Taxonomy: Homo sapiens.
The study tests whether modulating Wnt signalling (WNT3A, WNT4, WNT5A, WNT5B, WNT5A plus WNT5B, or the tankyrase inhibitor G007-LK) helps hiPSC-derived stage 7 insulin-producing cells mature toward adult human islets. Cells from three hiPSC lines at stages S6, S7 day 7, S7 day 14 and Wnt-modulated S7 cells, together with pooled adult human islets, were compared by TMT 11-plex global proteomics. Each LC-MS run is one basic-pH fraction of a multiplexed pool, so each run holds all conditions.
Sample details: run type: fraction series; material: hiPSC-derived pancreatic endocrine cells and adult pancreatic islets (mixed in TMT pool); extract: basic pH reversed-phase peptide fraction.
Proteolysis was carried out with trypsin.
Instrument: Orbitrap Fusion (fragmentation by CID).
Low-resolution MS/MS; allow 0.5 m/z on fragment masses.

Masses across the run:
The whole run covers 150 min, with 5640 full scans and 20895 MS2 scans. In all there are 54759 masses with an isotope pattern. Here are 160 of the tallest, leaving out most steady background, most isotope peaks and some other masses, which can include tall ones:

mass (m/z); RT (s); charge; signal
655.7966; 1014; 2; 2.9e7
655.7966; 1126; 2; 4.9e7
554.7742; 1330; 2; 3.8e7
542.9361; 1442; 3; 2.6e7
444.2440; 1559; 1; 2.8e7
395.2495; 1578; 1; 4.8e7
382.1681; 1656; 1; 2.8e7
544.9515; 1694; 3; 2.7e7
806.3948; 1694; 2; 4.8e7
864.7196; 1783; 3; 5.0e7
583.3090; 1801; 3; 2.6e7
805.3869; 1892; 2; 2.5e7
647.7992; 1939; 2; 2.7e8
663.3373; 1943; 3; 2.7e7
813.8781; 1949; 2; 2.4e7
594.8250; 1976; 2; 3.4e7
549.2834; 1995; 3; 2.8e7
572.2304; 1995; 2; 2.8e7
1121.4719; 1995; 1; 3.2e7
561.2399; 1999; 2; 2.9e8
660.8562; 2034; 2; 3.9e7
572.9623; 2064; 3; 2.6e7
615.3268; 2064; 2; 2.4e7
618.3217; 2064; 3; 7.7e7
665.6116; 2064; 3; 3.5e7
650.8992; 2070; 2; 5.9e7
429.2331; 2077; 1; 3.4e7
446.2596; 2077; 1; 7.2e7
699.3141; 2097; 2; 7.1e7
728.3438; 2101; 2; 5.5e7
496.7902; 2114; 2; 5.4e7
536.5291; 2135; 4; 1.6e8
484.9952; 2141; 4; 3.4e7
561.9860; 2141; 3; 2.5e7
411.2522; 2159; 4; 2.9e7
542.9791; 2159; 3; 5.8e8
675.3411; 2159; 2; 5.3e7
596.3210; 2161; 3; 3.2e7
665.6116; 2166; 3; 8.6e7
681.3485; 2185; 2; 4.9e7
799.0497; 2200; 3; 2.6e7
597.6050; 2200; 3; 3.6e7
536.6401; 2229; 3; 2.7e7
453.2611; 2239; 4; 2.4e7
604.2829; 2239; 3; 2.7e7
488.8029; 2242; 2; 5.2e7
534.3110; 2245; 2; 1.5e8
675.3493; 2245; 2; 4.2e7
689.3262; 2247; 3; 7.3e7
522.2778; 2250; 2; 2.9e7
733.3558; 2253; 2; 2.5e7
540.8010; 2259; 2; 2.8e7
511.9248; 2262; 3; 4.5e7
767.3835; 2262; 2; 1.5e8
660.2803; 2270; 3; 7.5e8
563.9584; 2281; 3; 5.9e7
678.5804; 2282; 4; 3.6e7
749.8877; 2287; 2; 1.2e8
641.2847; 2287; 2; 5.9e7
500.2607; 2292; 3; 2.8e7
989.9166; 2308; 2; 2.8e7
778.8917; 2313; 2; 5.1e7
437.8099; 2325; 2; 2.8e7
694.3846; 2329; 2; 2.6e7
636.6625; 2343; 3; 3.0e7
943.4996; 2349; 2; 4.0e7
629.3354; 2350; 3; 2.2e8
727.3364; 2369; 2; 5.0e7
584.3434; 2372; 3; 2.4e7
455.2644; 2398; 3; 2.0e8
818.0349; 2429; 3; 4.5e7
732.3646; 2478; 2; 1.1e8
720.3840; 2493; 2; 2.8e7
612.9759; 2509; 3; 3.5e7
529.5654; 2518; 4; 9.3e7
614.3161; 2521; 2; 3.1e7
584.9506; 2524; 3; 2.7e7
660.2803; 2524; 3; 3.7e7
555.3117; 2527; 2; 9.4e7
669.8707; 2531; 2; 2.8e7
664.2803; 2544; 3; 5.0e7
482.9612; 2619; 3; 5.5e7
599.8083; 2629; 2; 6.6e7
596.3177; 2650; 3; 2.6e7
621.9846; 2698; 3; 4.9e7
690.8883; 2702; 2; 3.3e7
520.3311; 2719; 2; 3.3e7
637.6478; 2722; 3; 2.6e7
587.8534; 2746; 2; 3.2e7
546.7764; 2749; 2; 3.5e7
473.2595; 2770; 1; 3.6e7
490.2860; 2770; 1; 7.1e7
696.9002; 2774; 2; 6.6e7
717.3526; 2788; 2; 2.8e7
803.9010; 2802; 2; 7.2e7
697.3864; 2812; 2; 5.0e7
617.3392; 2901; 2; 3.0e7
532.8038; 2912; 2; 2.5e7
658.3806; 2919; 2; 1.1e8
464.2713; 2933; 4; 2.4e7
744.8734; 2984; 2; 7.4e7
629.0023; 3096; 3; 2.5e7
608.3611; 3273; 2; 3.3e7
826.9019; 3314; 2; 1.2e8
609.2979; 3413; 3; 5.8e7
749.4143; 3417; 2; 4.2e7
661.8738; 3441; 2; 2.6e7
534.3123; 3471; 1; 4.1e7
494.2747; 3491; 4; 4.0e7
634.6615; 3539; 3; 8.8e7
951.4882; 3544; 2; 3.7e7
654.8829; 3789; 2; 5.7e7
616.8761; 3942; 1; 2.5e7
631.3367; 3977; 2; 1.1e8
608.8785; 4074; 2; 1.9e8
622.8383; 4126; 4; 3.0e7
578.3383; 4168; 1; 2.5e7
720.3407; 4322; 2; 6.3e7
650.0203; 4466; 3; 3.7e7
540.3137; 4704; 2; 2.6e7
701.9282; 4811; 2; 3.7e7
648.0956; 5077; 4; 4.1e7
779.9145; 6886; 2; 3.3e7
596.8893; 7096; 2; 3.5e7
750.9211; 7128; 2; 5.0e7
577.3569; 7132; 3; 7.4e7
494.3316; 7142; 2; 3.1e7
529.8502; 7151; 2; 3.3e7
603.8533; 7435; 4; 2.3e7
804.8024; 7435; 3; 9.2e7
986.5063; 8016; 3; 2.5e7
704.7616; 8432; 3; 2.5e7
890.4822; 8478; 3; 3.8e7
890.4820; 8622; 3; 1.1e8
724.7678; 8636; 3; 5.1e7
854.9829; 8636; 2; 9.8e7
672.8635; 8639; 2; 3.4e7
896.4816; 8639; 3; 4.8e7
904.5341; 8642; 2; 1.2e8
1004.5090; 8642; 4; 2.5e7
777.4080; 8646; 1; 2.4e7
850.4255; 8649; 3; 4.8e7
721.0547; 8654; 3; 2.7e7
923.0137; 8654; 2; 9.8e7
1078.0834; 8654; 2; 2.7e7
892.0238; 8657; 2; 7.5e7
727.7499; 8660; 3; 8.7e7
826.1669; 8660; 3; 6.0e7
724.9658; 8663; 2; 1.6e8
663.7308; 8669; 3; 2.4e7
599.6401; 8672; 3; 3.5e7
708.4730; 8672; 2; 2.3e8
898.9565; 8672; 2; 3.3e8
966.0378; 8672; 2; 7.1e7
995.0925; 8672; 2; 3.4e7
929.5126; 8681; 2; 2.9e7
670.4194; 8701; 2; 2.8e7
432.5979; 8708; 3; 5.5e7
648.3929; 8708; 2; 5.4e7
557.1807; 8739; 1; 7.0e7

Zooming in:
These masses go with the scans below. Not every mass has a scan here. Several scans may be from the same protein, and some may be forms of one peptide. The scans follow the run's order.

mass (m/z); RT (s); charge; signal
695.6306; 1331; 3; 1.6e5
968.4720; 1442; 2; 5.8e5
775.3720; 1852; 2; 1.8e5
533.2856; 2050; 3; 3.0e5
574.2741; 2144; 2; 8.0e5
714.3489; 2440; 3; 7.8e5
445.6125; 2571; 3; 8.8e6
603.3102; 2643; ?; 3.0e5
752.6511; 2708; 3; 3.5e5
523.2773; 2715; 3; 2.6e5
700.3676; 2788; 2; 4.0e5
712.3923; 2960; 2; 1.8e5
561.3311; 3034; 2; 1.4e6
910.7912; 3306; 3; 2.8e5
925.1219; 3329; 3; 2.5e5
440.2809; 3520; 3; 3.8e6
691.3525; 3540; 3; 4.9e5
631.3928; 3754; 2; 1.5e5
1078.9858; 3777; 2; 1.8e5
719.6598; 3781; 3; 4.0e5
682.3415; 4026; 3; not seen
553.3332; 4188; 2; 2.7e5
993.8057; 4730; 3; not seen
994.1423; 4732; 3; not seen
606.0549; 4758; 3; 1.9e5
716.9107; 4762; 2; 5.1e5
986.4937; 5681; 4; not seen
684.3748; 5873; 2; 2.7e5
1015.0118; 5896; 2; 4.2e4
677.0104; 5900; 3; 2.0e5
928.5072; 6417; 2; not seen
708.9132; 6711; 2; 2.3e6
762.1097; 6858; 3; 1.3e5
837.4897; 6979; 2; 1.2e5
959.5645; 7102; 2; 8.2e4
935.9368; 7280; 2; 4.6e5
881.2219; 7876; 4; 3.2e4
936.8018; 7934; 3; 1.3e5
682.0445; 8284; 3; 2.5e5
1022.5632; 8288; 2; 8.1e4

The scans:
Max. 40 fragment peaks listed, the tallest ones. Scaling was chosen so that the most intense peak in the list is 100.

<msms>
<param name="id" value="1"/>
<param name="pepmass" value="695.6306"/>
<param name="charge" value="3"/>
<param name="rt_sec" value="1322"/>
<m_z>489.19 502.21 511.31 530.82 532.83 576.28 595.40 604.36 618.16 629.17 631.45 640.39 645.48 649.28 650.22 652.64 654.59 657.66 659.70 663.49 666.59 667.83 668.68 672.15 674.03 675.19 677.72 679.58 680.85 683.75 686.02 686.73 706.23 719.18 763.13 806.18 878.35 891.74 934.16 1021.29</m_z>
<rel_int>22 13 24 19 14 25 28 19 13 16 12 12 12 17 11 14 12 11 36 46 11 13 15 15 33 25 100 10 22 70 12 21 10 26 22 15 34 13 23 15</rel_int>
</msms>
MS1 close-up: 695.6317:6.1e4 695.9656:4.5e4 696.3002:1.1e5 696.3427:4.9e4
Ranking:
1. (tmt)-DGTDTSQSGEDGGC(cam)WQR	99%
Annotation: 489.19 is y3 | 511.31 is b8(2+) | 532.83 is y9(2+) | 576.28 is y10(2+) | 604.36 is b10(2+) | 618.16 is b4 | 640.39 is y11(2+) | 649.28 is y4 | 683.75 is y12(2+) | 706.23 is y5 | 719.18 is b5 | 763.13 is y6 | 806.18 is b6 | 878.35 is y7 | 891.74 is b15(2+) | 934.16 is b7 | 1021.29 is b8

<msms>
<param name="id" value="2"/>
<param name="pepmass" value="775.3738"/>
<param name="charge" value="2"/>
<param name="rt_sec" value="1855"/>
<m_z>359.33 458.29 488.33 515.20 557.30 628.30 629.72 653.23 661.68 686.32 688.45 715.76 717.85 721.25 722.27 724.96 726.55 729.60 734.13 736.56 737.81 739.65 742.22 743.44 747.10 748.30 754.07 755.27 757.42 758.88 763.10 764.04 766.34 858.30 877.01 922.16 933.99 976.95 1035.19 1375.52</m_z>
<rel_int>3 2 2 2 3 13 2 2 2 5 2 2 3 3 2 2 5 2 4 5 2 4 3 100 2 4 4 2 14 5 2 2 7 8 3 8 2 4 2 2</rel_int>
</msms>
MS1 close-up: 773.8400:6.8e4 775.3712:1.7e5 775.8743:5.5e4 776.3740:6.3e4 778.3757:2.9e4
Ranking:
1. (tmt)-EEAM(ox)TDLPAGDR	95%
Annotation: 359.33 is b1 | 515.20 is y5 | 628.30 is y6 | 726.55 is y7-NH3 | 743.44 is y7 | 766.34 is parent-H2O(2+) | 922.16 is b6

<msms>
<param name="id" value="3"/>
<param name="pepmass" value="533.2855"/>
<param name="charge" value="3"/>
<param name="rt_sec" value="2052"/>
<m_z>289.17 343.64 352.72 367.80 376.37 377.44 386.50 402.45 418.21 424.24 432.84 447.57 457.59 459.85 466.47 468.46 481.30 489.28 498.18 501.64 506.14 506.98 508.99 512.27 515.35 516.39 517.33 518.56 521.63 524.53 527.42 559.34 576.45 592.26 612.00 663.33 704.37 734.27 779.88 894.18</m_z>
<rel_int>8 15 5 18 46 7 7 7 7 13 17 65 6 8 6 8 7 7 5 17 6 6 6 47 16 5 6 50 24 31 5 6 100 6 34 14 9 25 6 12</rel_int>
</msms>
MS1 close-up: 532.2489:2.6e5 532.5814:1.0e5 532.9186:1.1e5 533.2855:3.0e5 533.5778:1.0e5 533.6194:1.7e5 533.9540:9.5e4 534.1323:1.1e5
Ranking:
1. (tmt)-AGAYAAC(cam)QEAK(tmt)	99%
Annotation: 352.72 is y4(2+) | 367.80 is b6(2+) | 376.37 is y1 | 377.44 is y1+i | 432.84 is y5(2+) | 447.57 is b7(2+) or y2 | 468.46 is y6(2+) | 527.42 is parent-H2O(3+) | 559.34 is y3-NH3 | 576.45 is y3 or b9(2+) | 592.26 is b4 | 612.00 is b10(2+) | 663.33 is b5 | 704.37 is y4 | 734.27 is b6 | 894.18 is b7

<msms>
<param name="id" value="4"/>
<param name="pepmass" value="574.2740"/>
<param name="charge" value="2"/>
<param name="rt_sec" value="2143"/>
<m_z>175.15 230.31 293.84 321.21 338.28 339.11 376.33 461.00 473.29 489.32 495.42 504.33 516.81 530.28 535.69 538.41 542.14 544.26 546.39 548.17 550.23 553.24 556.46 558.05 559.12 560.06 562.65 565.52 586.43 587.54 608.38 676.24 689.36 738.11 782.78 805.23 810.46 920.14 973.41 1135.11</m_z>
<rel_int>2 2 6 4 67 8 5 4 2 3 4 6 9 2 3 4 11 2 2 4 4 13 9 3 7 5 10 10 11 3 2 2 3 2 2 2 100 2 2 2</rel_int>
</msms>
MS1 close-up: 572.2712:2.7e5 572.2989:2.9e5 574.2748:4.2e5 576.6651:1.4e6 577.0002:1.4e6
Ranking:
1. (tmt)-AC(cam)FSDYR	90%
Annotation: 175.15 is y1 | 321.21 is y2-NH3 | 338.28 is y2 | 565.52 is parent-H2O(2+) | 608.38 is b3 | 810.46 is b5 | 973.41 is b6

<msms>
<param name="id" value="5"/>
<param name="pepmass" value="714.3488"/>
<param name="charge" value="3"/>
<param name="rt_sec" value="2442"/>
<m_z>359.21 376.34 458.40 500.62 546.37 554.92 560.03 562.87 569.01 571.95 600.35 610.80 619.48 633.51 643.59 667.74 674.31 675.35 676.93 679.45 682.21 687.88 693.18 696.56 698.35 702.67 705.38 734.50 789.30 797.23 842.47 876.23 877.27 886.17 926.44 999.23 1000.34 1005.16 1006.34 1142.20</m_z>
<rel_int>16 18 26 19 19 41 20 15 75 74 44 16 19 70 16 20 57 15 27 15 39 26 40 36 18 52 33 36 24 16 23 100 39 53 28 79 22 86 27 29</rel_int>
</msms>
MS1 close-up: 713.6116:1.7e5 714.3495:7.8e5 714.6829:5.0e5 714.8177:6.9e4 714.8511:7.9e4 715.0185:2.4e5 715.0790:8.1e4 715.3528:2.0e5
Ranking:
1. (tmt)-EIQN(deam)GNLHESDSESVPR	80%
2. (tmt)-EIQNGN(deam)LHESDSESVPR	20%
Annotation, assuming the first: 359.21 is b1 | 569.01 is b8(2+) | 571.95 is y10(2+) | 600.35 is b3 | 633.51 is b9(2+) | 667.74 is b10-H2O(2+) | 674.31 is y6 | 675.35 is y6+i | 676.93 is b10(2+) | 734.50 is b11(2+) | 789.30 is y7 | 842.47 is b13(2+) | 876.23 is y8 | 877.27 is y8+i | 886.17 is b6 or b14(2+) | 926.44 is b15-H2O(2+) | 999.23 is b7 | 1000.34 is b7+i | 1005.16 is y9 | 1006.34 is y9+i | 1142.20 is y10

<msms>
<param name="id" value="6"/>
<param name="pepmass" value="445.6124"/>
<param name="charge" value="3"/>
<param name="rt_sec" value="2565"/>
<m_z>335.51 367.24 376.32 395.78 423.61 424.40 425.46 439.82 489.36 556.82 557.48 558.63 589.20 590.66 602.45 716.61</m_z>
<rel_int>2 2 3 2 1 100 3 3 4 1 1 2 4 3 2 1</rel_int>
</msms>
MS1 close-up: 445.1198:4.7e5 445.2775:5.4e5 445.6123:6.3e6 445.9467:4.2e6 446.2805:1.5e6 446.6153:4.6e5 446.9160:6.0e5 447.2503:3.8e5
Ranking:
1. (tmt)-RAM(ox)ELLK(tmt)	55%
2. (tmt)-RAM(ox)EILK(tmt)	35%
Annotation, assuming the first: 376.32 is y1 | 489.36 is y2

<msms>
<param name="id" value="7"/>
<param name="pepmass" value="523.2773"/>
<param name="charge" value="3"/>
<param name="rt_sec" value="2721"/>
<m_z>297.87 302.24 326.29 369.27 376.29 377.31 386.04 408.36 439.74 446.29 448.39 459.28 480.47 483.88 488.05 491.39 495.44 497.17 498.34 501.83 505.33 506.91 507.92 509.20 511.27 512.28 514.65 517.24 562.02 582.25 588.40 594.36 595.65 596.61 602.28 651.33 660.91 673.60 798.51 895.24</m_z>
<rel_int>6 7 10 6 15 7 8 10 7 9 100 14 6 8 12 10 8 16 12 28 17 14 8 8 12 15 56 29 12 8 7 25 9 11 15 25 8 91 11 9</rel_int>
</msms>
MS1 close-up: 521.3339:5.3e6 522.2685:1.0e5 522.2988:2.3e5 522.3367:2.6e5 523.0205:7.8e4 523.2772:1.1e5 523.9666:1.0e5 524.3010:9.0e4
Ranking:
1. (tmt)-TDVGAPFGPQGHR	99%
Annotation: 297.87 is y5(2+) | 326.29 is y6(2+) | 369.27 is y3 | 386.04 is b6(2+) | 446.29 is b2 | 448.39 is y8(2+) | 459.28 is b7(2+) | 483.88 is y9(2+) | 488.05 is b8(2+) | 497.17 is y4 | 512.28 is y10(2+) | 562.02 is y11(2+) | 594.36 is y5 | 602.28 is b4 | 651.33 is y6 | 673.60 is b5 | 798.51 is y7

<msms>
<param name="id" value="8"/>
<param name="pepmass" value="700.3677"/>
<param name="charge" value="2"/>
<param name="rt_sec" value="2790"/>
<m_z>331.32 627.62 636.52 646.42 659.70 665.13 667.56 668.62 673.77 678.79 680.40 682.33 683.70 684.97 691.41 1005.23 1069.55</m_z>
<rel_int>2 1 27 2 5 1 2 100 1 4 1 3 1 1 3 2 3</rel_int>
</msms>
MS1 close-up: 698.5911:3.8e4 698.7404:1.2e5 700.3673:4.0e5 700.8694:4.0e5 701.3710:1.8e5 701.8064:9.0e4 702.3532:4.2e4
Ranking:
1. (tmt)-TPVQM(ox)M(ox)YLR	60%
Annotation: 691.41 is parent-H2O(2+) | 1069.55 is y8

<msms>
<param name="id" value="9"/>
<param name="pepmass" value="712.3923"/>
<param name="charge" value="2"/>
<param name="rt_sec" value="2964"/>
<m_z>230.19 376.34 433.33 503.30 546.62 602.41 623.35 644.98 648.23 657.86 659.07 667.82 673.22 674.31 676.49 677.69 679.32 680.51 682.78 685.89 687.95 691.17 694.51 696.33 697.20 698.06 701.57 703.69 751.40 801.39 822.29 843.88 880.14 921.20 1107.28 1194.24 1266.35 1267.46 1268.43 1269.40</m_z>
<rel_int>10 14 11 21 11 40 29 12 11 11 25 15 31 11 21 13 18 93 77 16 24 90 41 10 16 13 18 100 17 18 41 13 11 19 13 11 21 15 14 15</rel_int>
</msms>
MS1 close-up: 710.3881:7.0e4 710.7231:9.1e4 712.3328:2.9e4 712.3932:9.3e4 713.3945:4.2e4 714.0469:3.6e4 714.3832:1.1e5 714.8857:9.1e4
Ranking:
1. (tmt)-SWVAQSC(cam)K(tmt)	99%
Annotation: 376.34 is y1 | 503.30 is b2 | 602.41 is b3 | 623.35 is y3 | 673.22 is b4 | 674.31 is b4+i | 703.69 is parent-H2O(2+) | 751.40 is y4 | 801.39 is b5 | 822.29 is y5

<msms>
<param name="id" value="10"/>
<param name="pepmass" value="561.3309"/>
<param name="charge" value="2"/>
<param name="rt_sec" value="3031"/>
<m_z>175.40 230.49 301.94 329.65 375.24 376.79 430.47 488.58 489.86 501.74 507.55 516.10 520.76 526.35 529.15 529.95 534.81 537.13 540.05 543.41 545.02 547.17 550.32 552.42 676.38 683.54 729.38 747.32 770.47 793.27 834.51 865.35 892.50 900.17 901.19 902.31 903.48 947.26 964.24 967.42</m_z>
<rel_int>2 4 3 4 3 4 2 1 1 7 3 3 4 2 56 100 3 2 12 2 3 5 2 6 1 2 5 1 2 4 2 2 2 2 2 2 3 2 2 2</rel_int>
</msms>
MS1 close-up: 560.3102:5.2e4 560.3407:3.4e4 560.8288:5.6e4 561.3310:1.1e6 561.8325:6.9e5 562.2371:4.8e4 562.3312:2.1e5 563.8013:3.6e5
Ranking:
1. (tmt)-VTVM(ox)ASLR	99%
Annotation: 375.24 is y3 | 430.47 is b2 | 529.15 is b3 | 552.42 is parent-H2O(2+) | 676.38 is b4 | 729.38 is b5-H2O | 793.27 is y7 | 834.51 is b6

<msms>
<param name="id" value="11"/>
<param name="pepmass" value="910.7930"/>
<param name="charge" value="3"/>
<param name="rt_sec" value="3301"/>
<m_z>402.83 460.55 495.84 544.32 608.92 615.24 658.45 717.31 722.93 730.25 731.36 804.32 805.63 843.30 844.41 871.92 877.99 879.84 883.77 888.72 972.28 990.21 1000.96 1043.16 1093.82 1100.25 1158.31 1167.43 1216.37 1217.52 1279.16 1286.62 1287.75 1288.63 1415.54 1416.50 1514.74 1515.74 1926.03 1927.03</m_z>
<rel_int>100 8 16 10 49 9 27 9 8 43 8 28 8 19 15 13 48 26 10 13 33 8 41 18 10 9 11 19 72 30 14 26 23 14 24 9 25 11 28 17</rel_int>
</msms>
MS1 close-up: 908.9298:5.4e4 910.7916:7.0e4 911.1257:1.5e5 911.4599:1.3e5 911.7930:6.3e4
Ranking:
1. (tmt)-GQEADLEAGGEEVPEAN(deam)GSAGK(tmt)R	95%
Annotation: 402.83 is y6(2+) | 460.55 is y7(2+) | 495.84 is y8(2+) | 544.32 is b3 or y14(3+) | 608.92 is y10(2+) | 615.24 is b4 | 658.45 is y11(2+) | 722.93 is y12(2+) | 730.25 is b5 | 731.36 is b5+i | 804.32 is y6 | 843.30 is b6 | 879.84 is y16(2+) | 972.28 is b7 | 990.21 is y8 | 1000.96 is y18(2+) | 1043.16 is b8 | 1093.82 is y20(2+) | 1100.25 is b9 or b21(2+) | 1158.31 is y21(2+) | 1216.37 is y10 | 1217.52 is y10+i | 1286.62 is b11 | 1287.75 is b11+i | 1415.54 is b12 | 1416.50 is b12+i | 1514.74 is b13 | 1515.74 is b13+i

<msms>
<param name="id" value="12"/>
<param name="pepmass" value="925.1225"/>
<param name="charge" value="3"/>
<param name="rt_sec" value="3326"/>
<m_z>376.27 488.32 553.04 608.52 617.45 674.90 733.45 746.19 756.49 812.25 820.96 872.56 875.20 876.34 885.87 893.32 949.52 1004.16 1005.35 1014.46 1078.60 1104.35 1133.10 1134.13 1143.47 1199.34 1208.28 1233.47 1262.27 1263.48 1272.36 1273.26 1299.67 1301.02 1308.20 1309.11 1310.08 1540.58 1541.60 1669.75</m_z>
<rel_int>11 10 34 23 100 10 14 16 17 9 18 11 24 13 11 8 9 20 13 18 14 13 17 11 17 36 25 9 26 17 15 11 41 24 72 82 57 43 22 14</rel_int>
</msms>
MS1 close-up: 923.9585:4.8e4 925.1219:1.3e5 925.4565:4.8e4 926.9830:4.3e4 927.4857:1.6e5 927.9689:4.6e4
Ranking:
1. (tmt)-EEEEEEEEYDEGSNLK(tmt)K(tmt)	99%
Annotation: 376.27 is y1 | 488.32 is b2 | 553.04 is y6(2+) | 617.45 is y7(2+) or b3 | 674.90 is y8(2+) | 733.45 is y2 | 746.19 is b4 | 756.49 is y9(2+) | 820.96 is y10(2+) | 875.20 is b5 | 876.34 is b5+i | 885.87 is y11(2+) | 1004.16 is b6 | 1005.35 is b6+i | 1014.46 is y13(2+) | 1104.35 is y6 | 1133.10 is b7 | 1134.13 is b7+i | 1143.47 is y15(2+) | 1199.34 is b16(2+) | 1208.28 is y16(2+) | 1233.47 is y7 | 1262.27 is b8 | 1540.58 is b10 | 1541.60 is b10+i | 1669.75 is b11

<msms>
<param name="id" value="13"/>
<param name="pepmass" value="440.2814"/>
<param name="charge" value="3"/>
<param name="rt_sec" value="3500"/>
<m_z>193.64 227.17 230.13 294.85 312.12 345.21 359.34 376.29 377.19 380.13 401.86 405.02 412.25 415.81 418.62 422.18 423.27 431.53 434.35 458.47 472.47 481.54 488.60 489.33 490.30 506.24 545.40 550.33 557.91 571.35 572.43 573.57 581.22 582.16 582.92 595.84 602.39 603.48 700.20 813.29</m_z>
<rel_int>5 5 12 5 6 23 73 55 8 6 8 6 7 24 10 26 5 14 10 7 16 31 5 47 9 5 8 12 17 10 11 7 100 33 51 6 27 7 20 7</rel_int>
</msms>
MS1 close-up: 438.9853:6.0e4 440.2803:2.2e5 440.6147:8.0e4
Ranking:
1. (tmt)-RAMELLK(tmt)	60%
2. (tmt)-RAMEILK(tmt)	40%
Annotation, assuming the first: 193.64 is b1(2+) | 294.85 is b3(2+) | 359.34 is b4(2+) | 376.29 is y1 | 377.19 is y1+i | 415.81 is b5(2+) | 431.53 is y5(2+) | 434.35 is parent-H2O(3+) | 472.47 is b6(2+) | 489.33 is y2 | 490.30 is y2+i | 571.35 is b3-NH3 | 602.39 is y3 | 603.48 is y3+i

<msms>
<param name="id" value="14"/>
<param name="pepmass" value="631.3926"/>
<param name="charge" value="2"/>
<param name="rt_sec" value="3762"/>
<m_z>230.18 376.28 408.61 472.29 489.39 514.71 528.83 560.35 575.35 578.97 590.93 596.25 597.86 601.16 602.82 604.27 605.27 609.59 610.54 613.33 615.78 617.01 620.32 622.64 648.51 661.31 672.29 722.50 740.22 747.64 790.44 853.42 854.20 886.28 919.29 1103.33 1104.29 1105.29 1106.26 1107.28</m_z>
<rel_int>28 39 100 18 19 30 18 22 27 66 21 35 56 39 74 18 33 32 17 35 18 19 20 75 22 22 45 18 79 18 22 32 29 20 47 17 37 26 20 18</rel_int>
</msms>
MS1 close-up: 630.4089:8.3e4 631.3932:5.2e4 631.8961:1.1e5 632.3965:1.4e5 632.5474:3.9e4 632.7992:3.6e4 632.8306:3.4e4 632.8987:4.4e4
Ranking:
1. (tmt)-IEETALK(tmt)	99%
Annotation: 376.28 is y1 | 472.29 is b2 | 489.39 is y2 | 560.35 is y3 | 601.16 is b3 | 622.64 is parent-H2O(2+) | 661.31 is y4 | 790.44 is y5 | 886.28 is b6 | 919.29 is y6

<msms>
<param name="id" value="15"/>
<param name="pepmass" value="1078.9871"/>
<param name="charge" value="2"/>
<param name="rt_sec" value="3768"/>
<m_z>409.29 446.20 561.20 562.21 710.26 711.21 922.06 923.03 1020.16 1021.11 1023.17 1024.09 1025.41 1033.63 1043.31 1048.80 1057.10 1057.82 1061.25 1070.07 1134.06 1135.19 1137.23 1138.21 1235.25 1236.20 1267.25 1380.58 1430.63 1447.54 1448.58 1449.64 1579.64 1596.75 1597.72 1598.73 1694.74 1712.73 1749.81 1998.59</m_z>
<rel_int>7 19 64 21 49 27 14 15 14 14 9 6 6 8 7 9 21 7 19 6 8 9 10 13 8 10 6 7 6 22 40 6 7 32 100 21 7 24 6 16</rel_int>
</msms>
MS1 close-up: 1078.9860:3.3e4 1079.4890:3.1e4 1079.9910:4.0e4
Ranking:
1. (tmt)-TDDGC(cam)LENTPDTAEFSR	90%
Annotation: 409.29 is y3 | 446.20 is b2 | 561.20 is b3 | 562.21 is b3+i | 710.26 is y6 | 711.21 is y6+i | 922.06 is y8 | 1020.16 is b7 | 1023.17 is y9 | 1024.09 is y9+i | 1070.07 is parent-H2O(2+) | 1137.23 is y10 | 1235.25 is b9 | 1430.63 is b11-NH3 | 1447.54 is b11 | 1579.64 is y14-NH3 | 1596.75 is y14 | 1694.74 is y15-NH3

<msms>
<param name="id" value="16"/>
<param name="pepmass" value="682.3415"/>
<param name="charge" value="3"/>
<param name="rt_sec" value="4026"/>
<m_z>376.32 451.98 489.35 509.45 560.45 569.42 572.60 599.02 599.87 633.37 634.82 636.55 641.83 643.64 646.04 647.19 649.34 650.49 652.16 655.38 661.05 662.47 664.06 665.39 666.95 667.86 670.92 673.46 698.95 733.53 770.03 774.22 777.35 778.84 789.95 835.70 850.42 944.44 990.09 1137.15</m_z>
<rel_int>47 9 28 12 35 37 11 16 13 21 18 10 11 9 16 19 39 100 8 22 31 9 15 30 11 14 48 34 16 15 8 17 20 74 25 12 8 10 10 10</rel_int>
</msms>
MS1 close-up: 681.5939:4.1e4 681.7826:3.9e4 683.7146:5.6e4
Ranking:
1. (tmt)-TVNTESEM(ox)MQC(cam)LK(tmt)	85%
2. (tmt)-TVNTESEMM(ox)QC(cam)LK(tmt)	5%
Annotation, assuming the first: 376.32 is y1 | 489.35 is y2 | 560.45 is b8-H2O(2+) | 569.42 is b8(2+) | 634.82 is b9(2+) | 636.55 is y8(2+) | 649.34 is y3 | 698.95 is b10(2+) | 770.03 is b11-H2O(2+) | 774.22 is b5 | 777.35 is y4 | 778.84 is b11(2+) | 835.70 is b12(2+)

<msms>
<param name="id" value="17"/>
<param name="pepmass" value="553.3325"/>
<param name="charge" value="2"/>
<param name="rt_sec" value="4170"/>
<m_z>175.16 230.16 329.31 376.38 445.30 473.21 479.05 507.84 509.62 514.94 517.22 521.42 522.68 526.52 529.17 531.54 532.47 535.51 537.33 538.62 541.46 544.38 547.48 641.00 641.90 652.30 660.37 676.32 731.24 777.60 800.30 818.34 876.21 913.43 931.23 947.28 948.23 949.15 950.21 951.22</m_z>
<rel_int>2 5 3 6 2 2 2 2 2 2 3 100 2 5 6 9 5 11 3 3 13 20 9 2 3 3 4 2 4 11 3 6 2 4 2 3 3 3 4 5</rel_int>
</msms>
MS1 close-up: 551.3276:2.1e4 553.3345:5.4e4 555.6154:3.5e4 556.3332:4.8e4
Relative to scan 10, the neutral mass is about 16.00 Da lighter. Recurring here: scan 10's b3. Moved by the same mass: that scan's b4 to 660.37, b6 to 818.34, y7 to 777.60.
Ranking:
1. (tmt)-VTVMASLR	99%
Annotation: 175.16 is y1 | 329.31 is b1 | 529.17 is b3 | 544.38 is parent-H2O(2+) | 660.37 is b4 | 676.32 is y6 | 731.24 is b5 | 777.60 is y7 | 800.30 is b6-H2O | 818.34 is b6 | 913.43 is b7-H2O

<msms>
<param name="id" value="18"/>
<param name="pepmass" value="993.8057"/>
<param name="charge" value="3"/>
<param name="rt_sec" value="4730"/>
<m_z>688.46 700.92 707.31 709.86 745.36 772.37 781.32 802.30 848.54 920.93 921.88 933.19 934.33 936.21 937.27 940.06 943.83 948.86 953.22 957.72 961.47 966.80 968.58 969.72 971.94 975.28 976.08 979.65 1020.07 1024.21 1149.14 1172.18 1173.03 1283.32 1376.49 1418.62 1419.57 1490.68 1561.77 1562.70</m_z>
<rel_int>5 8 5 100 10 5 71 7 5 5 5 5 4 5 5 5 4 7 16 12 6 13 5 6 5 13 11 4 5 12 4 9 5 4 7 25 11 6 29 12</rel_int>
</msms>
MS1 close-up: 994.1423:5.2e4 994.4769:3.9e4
Ranking:
1. (tmt)-AEC(cam)SEDVENLNAPPAEAGYDQNK(tmt)	90%
Annotation: 700.92 is y11-H2O(2+) | 709.86 is y11(2+) | 745.36 is y12(2+) | 772.37 is b12-H2O(2+) | 781.32 is b12(2+) | 802.30 is y13(2+) | 953.22 is y6 | 1024.21 is y7 | 1376.49 is b10 | 1418.62 is y11 | 1419.57 is y11+i | 1490.68 is b11 | 1561.77 is b12 | 1562.70 is b12+i

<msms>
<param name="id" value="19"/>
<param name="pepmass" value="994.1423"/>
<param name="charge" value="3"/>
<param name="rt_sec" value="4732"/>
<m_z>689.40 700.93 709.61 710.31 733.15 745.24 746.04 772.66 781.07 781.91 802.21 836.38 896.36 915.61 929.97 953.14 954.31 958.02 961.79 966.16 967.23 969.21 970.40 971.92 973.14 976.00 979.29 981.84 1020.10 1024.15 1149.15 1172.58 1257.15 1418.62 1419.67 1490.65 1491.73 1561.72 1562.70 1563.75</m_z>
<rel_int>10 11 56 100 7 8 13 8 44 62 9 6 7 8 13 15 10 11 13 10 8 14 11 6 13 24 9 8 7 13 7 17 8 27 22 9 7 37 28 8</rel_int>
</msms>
Ranking:
1. (tmt)-AEC(cam)SEDVENLNAPPAEAGYDQNK(tmt) via the M+1 peak	90%
Annotation: 700.93 is y11-H2O(2+) | 710.31 is y11(2+) | 733.15 is y4 | 745.24 is y12(2+) | 746.04 is b11(2+) | 781.07 is b12(2+) | 802.21 is y13(2+) | 896.36 is y5 | 1172.58 is b20-H2O(2+) | 1418.62 is y11 | 1419.67 is y11+i | 1490.65 is b11 | 1491.73 is b11+i | 1561.72 is b12 | 1562.70 is b12+i

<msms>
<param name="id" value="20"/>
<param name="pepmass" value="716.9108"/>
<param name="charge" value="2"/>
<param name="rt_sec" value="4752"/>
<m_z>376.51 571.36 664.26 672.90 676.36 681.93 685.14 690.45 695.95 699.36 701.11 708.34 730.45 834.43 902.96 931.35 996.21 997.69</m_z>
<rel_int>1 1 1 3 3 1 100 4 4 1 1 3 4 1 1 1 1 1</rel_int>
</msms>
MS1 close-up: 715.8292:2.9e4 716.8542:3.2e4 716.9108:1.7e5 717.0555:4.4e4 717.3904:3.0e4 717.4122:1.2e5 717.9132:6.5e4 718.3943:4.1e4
Ranking:
1. (tmt)-NVQILNM(ox)VTR	60%
Annotation: -

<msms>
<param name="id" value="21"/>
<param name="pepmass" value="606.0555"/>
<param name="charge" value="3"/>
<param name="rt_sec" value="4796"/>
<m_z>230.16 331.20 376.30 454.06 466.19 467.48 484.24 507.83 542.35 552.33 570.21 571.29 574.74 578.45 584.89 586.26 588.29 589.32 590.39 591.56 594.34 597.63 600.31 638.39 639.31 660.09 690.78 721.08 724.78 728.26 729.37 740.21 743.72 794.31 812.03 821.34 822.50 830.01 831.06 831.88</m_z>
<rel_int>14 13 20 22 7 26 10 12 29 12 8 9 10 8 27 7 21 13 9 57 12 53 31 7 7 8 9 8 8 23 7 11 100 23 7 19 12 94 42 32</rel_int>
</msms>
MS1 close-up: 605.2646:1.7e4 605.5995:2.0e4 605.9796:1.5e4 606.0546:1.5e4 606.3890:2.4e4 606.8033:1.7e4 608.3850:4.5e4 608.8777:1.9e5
Ranking:
1. (tmt)-TPLVNESLK(tmt)K(tmt)	95%
Annotation: 331.20 is b1 | 376.30 is y1 | 467.48 is y4(2+) | 542.35 is b8(2+) | 600.31 is parent-H2O(3+) | 638.39 is y7(2+) | 721.08 is b9(2+) | 743.72 is y9(2+)

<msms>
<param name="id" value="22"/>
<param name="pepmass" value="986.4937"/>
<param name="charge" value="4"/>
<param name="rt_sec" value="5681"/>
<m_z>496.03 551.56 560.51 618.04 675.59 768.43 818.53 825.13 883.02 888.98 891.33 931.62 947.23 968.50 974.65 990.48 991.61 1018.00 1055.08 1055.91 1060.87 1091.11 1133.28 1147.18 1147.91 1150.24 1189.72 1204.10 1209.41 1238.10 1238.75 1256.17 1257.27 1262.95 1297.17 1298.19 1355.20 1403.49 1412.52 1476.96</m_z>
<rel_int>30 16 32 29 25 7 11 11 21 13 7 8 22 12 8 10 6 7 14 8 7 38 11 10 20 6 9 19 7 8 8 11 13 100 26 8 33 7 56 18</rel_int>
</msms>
Ranking:
1. (tmt)-SSAASEEEEEK(tmt)ESEEAILADDDEPC(cam)K(tmt)K(tmt) via the M+1 peak	99%
Annotation: 496.03 is y4(2+) | 560.51 is y5(2+) | 618.04 is y6(2+) | 675.59 is y7(2+) | 768.43 is y9(2+) | 818.53 is b11(2+) | 825.13 is y10(2+) | 883.02 is b12(2+) or y17-H2O(3+) | 888.98 is y17(3+) | 891.33 is b7 | 990.48 is y4 | 991.61 is y4+i | 1018.00 is y20(3+) | 1060.87 is y21(3+) | 1091.11 is b16(2+) | 1133.28 is y23(3+) | 1147.91 is b17(2+) | 1189.72 is b26(3+) | 1204.10 is b18(2+) | 1209.41 is y26(3+) | 1297.17 is b20(2+) | 1412.52 is b22(2+) | 1476.96 is b23(2+)

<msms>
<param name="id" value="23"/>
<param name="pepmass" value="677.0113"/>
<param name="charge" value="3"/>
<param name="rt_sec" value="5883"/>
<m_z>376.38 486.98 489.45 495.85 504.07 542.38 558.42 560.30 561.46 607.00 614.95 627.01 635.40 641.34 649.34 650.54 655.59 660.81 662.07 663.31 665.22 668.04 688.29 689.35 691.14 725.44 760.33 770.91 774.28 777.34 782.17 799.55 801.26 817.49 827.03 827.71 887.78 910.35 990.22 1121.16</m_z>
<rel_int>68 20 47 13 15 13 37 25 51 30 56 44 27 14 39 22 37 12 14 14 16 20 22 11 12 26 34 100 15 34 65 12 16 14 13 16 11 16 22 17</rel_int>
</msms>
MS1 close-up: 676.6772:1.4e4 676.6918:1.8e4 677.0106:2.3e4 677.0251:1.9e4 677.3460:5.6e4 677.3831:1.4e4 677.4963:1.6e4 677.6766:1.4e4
Relative to scan 16, the neutral mass is about 15.99 Da lighter. The peaks in common include that scan's b5, y1, y2, y3 and y4. Moved by the same mass, divided by the ion's charge: scan 16's b8(2+) to 561.46, b9(2+) to 627.01, b10(2+) to 691.14, b11(2+) to 770.91, b12(2+) to 827.71.
Ranking:
1. (tmt)-TVNTESEMMQC(cam)LK(tmt)	99%
Annotation: 376.38 is y1 | 489.45 is y2 | 495.85 is b7(2+) | 561.46 is b8(2+) | 627.01 is b9(2+) | 649.34 is y3 | 691.14 is b10(2+) | 770.91 is b11(2+) | 774.28 is b5 | 777.34 is y4 | 827.71 is b12(2+)

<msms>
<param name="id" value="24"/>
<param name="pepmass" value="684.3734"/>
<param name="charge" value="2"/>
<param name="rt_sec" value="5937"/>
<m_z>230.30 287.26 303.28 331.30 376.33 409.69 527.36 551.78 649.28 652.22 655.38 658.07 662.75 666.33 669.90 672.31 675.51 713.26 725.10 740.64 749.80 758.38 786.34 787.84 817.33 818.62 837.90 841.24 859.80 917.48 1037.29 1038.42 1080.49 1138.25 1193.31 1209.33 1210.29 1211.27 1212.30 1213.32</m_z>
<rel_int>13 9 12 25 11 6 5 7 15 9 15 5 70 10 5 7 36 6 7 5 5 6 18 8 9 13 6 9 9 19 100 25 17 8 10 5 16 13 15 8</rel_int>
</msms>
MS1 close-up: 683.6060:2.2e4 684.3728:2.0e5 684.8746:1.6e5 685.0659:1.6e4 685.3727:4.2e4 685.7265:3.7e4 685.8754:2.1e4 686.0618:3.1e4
Ranking:
1. (tmt)-TPVQMMYLR	99%
Annotation: 303.28 is a1 | 331.30 is b1 | 527.36 is b3 | 655.38 is b4 | 675.51 is parent-H2O(2+) | 713.26 is y5 | 758.38 is a5 | 786.34 is b5 | 841.24 is y6 | 917.48 is b6 | 1037.29 is y8 | 1038.42 is y8+i | 1080.49 is b7

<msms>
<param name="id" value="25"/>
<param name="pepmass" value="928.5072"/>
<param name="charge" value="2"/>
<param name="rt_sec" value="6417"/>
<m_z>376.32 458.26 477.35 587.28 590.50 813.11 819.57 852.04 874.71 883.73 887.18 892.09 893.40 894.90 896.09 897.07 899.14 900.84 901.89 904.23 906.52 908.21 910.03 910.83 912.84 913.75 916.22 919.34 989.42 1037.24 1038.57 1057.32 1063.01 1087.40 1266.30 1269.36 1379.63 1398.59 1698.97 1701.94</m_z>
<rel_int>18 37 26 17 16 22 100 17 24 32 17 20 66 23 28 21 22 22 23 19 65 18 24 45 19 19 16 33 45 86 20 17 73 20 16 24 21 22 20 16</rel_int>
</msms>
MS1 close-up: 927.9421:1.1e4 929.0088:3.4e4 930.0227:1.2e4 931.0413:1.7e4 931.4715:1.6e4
Ranking:
1. (tmt)-LN(deam)ESTFDTQITK(tmt)	98%
Annotation: 376.32 is y1 | 458.26 is b2 | 477.35 is y2 | 587.28 is b3 | 590.50 is y3 | 819.57 is y5 | 904.23 is b6-H2O | 919.34 is parent-H2O(2+) | 1037.24 is b7 | 1379.63 is b10 | 1398.59 is y10

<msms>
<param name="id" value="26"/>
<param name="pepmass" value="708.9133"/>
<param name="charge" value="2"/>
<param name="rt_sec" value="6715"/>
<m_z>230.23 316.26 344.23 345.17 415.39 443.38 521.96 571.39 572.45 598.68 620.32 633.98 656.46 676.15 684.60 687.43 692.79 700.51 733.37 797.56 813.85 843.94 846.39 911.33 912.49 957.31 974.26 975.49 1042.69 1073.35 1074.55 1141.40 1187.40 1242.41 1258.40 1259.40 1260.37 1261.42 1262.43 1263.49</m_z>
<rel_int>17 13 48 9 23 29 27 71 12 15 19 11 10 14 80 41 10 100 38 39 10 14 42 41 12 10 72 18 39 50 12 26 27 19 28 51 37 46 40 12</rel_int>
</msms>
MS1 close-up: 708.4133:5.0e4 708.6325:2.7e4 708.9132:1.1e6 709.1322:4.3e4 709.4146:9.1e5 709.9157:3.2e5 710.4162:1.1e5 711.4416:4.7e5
Ranking:
1. (tmt)-NVQILNMVTR	99%
Annotation: 316.26 is a1 | 344.23 is b1 | 415.39 is a2 | 443.38 is b2 | 571.39 is b3 | 572.45 is b3+i | 620.32 is y5 | 656.46 is a4 | 684.60 is b4 | 733.37 is y6 | 797.56 is b5 | 846.39 is y7 | 911.33 is b6 | 912.49 is b6+i | 974.26 is y8 | 1042.69 is b7 | 1073.35 is y9 | 1141.40 is b8

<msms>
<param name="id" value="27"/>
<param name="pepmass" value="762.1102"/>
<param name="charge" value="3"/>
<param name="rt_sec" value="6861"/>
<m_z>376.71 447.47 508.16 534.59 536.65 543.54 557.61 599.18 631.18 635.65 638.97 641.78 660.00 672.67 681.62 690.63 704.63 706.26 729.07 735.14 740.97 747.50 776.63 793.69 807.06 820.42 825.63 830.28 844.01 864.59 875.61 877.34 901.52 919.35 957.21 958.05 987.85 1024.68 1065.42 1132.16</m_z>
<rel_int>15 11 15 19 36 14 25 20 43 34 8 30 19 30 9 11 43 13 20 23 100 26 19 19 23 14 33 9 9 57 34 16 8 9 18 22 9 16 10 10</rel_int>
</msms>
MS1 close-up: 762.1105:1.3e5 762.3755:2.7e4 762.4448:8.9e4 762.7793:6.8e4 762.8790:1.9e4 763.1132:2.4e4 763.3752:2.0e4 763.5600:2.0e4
Ranking:
1. (tmt)-AK(tmt)ELNVM(ox)FIETSAK(tmt)	99%
Annotation: 376.71 is y1 | 447.47 is y2 | 508.16 is b5(2+) | 534.59 is y3 | 557.61 is b6(2+) | 631.18 is b7(2+) | 635.65 is y4 | 704.63 is b8(2+) | 825.63 is b10(2+) | 1024.68 is y7

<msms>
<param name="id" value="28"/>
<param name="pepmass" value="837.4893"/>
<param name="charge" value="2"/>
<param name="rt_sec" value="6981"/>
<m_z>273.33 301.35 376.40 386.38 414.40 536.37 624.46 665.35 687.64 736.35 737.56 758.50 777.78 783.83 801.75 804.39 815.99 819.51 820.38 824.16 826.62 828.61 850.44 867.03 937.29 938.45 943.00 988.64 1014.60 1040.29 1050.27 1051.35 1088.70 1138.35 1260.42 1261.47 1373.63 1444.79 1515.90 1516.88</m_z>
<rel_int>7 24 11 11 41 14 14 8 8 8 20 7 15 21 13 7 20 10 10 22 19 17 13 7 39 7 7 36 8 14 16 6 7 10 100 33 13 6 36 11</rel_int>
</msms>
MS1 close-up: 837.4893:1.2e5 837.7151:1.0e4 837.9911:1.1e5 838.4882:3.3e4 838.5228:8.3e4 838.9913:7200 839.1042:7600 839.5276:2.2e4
Ranking:
1. (tmt)-ALPLLSNAEC(cam)K(tmt)	99%
Annotation: 273.33 is a1 | 301.35 is b1 | 376.40 is y1 | 386.38 is a2 | 414.40 is b2 | 536.37 is y2 | 624.46 is b4 | 665.35 is y3 | 687.64 is y10(2+) | 736.35 is y4 | 737.56 is b5 | 828.61 is parent-H2O(2+) | 850.44 is y5 | 937.29 is y6 | 1050.27 is y7 | 1051.35 is y7+i | 1260.42 is y9 | 1261.47 is y9+i | 1373.63 is y10

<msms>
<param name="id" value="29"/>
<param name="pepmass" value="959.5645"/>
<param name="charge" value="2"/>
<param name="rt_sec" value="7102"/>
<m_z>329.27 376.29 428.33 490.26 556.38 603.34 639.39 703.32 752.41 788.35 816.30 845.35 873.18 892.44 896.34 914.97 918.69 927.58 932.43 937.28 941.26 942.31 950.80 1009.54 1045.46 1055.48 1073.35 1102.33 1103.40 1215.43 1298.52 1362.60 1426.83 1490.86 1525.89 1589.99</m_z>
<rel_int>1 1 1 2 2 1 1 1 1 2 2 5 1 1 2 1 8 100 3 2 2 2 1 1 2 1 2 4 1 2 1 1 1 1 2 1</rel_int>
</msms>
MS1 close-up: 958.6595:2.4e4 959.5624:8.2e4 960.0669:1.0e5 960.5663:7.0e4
Ranking:
1. (tmt)-VVQM(ox)LGSLGGQINK(tmt)	99%
Annotation: 556.38 is b3 | 932.43 is a7 | 941.26 is y7-NH3

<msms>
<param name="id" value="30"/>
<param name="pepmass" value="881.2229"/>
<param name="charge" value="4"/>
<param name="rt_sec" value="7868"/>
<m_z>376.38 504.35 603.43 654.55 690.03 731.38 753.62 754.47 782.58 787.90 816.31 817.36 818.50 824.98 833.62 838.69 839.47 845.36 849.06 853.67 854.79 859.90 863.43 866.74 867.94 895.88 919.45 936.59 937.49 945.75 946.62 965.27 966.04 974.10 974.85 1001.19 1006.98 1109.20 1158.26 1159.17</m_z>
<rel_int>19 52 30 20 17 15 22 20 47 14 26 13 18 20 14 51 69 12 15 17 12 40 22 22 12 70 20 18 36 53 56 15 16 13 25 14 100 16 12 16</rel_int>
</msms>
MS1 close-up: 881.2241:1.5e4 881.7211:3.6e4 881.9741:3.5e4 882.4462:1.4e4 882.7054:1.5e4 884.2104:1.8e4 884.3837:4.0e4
Ranking:
1. (tmt)-QQHEQLNEAAQGILTGPGDVSLSTSQVQK(tmt)	99%
Annotation: 376.38 is y1 | 504.35 is y2 | 603.43 is y3 | 654.55 is b9(2+) | 690.03 is b10(2+) | 731.38 is y4 | 782.58 is b12(2+) | 818.50 is y5 | 863.43 is b5-NH3 | 895.88 is b14(2+) | 919.45 is y6 | 945.75 is b15(2+) | 974.85 is b16(2+) | 1109.20 is b19(2+)

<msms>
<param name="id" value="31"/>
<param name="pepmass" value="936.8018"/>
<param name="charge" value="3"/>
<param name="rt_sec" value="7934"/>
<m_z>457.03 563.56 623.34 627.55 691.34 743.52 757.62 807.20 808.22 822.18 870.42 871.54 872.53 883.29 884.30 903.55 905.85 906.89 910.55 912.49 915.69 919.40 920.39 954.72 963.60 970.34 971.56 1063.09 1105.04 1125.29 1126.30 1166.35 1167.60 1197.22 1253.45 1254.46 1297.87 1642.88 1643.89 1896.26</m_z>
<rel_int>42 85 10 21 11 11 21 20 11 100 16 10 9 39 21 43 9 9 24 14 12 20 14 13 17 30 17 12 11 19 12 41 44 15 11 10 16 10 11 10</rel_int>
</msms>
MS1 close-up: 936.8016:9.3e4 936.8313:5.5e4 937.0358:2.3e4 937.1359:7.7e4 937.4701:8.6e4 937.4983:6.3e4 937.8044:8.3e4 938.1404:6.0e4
Ranking:
1. (tmt)-RGFFIC(cam)DQPYEPVSPYSC(cam)K(tmt)	90%
Annotation: 563.56 is b7(2+) | 623.34 is y3 | 627.55 is b8(2+) | 757.62 is b10(2+) | 822.18 is b11(2+) | 870.42 is b12(2+) | 883.29 is y5 | 884.30 is y5+i | 954.72 is b14-H2O(2+) or b14-NH3(2+) | 963.60 is b14(2+) | 970.34 is y6 | 1125.29 is b7 | 1126.30 is b7+i | 1166.35 is y8 | 1253.45 is b8 | 1254.46 is b8+i

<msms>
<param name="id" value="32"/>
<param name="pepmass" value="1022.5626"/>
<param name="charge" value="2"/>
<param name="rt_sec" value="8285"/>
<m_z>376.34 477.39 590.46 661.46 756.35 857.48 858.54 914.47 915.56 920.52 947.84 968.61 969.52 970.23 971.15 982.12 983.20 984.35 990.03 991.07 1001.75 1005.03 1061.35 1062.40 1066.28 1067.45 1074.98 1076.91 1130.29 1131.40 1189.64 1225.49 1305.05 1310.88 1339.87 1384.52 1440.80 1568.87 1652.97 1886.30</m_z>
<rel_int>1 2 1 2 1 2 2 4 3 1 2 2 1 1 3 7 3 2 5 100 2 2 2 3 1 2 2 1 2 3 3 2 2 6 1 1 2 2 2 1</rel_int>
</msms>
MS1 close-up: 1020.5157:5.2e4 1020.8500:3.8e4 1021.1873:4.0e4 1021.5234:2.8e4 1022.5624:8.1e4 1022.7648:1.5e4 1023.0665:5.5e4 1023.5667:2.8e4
Ranking:
1. (tmt)-VM(ox)ETNYFGPVALTK(tmt)	90%
Annotation: 661.46 is y4 | 857.48 is y6 | 914.47 is y7 | 915.56 is y7+i | 1061.35 is y8

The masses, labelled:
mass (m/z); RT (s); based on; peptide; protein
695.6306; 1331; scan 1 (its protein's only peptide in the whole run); (tmt)-DGTDTSQSGEDGGC(cam)WQR; BRD7 (rests on one peptide)
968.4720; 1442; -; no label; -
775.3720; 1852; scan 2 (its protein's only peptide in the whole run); (tmt)-EEAM(ox)TDLPAGDR; CRADD (rests on one peptide)
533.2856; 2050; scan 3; (tmt)-AGAYAAC(cam)QEAK(tmt); UBR1
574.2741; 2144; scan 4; (tmt)-AC(cam)FSDYR; ZFHX4
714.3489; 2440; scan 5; (tmt)-EIQN(deam)GNLHESDSESVPR (site uncertain); KTN1
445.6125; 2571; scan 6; (tmt)-RAM(ox)ELLK(tmt) (I or L uncertain); RPL36 (or a close relative)
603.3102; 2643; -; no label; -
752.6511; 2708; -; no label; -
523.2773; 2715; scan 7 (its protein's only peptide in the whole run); (tmt)-TDVGAPFGPQGHR; BCL9 (rests on one peptide)
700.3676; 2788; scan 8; (tmt)-TPVQM(ox)M(ox)YLR (uncertain); SERPINB2, if the peptide is right
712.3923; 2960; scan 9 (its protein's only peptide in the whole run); (tmt)-SWVAQSC(cam)K(tmt); FZD1 (rests on one peptide)
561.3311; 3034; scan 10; (tmt)-VTVM(ox)ASLR; PRKDC
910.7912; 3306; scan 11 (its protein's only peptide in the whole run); (tmt)-GQEADLEAGGEEVPEAN(deam)GSAGK(tmt)R; LYAR (rests on one peptide)
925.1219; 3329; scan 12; (tmt)-EEEEEEEEYDEGSNLK(tmt)K(tmt); MLEC
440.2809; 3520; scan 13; (tmt)-RAMELLK(tmt) (I or L uncertain); RPL36 (or a close relative)
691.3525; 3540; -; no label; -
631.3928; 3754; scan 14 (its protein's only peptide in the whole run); (tmt)-IEETALK(tmt); LRRC41 (rests on one peptide)
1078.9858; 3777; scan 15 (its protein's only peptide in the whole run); (tmt)-TDDGC(cam)LENTPDTAEFSR; SCG5 (rests on one peptide)
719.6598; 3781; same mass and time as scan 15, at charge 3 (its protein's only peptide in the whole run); (tmt)-TDDGC(cam)LENTPDTAEFSR; SCG5 (rests on one peptide)
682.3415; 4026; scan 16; (tmt)-TVNTESEM(ox)MQC(cam)LK(tmt) (site uncertain); KIF21A
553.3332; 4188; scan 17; (tmt)-VTVMASLR; PRKDC
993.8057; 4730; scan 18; (tmt)-AEC(cam)SEDVENLNAPPAEAGYDQNK(tmt); ZFHX4
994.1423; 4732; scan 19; (tmt)-AEC(cam)SEDVENLNAPPAEAGYDQNK(tmt) via the M+1 peak; ZFHX4
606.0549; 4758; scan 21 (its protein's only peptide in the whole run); (tmt)-TPLVNESLK(tmt)K(tmt); CEP43 (rests on one peptide)
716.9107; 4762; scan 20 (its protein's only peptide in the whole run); (tmt)-NVQILNM(ox)VTR (uncertain); TIMM23 (or a close relative), if the peptide is right (rests on one peptide)
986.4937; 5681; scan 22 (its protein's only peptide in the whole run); (tmt)-SSAASEEEEEK(tmt)ESEEAILADDDEPC(cam)K(tmt)K(tmt) via the M+1 peak; RSF1 (rests on one peptide)
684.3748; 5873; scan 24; (tmt)-TPVQMMYLR; SERPINB2
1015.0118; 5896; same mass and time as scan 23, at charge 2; (tmt)-TVNTESEMMQC(cam)LK(tmt); KIF21A
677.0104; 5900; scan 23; (tmt)-TVNTESEMMQC(cam)LK(tmt); KIF21A
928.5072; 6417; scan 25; (tmt)-LN(deam)ESTFDTQITK(tmt); PRKDC
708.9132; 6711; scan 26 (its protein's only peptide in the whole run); (tmt)-NVQILNMVTR; TIMM23 (or a close relative) (rests on one peptide)
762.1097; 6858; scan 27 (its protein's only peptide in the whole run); (tmt)-AK(tmt)ELNVM(ox)FIETSAK(tmt); RAB6A (rests on one peptide)
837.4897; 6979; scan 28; (tmt)-ALPLLSNAEC(cam)K(tmt); CTRB2 (or a close relative)
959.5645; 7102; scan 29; (tmt)-VVQM(ox)LGSLGGQINK(tmt); PRKDC
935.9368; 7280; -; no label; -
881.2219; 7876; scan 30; (tmt)-QQHEQLNEAAQGILTGPGDVSLSTSQVQK(tmt); MACF1
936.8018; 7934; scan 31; (tmt)-RGFFIC(cam)DQPYEPVSPYSC(cam)K(tmt); EPRS1
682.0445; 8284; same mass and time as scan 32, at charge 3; (tmt)-VM(ox)ETNYFGPVALTK(tmt); DHRS7B
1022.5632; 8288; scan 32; (tmt)-VM(ox)ETNYFGPVALTK(tmt); DHRS7B

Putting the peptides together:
- Scans 4, 18 and 19: 2 peptides of Zinc finger homeobox protein 4 (ZFHX4, Q86UP3). These scans cover residues 2730-2752 and 2901-2907 of its 3567 residues.
- Scans 10, 17, 25 and 29: 3 peptides of DNA-dependent protein kinase catalytic subunit (PRKDC, P78527). These scans cover residues 855-868, 1858-1869 and 3726-3733 of its 4128 residues.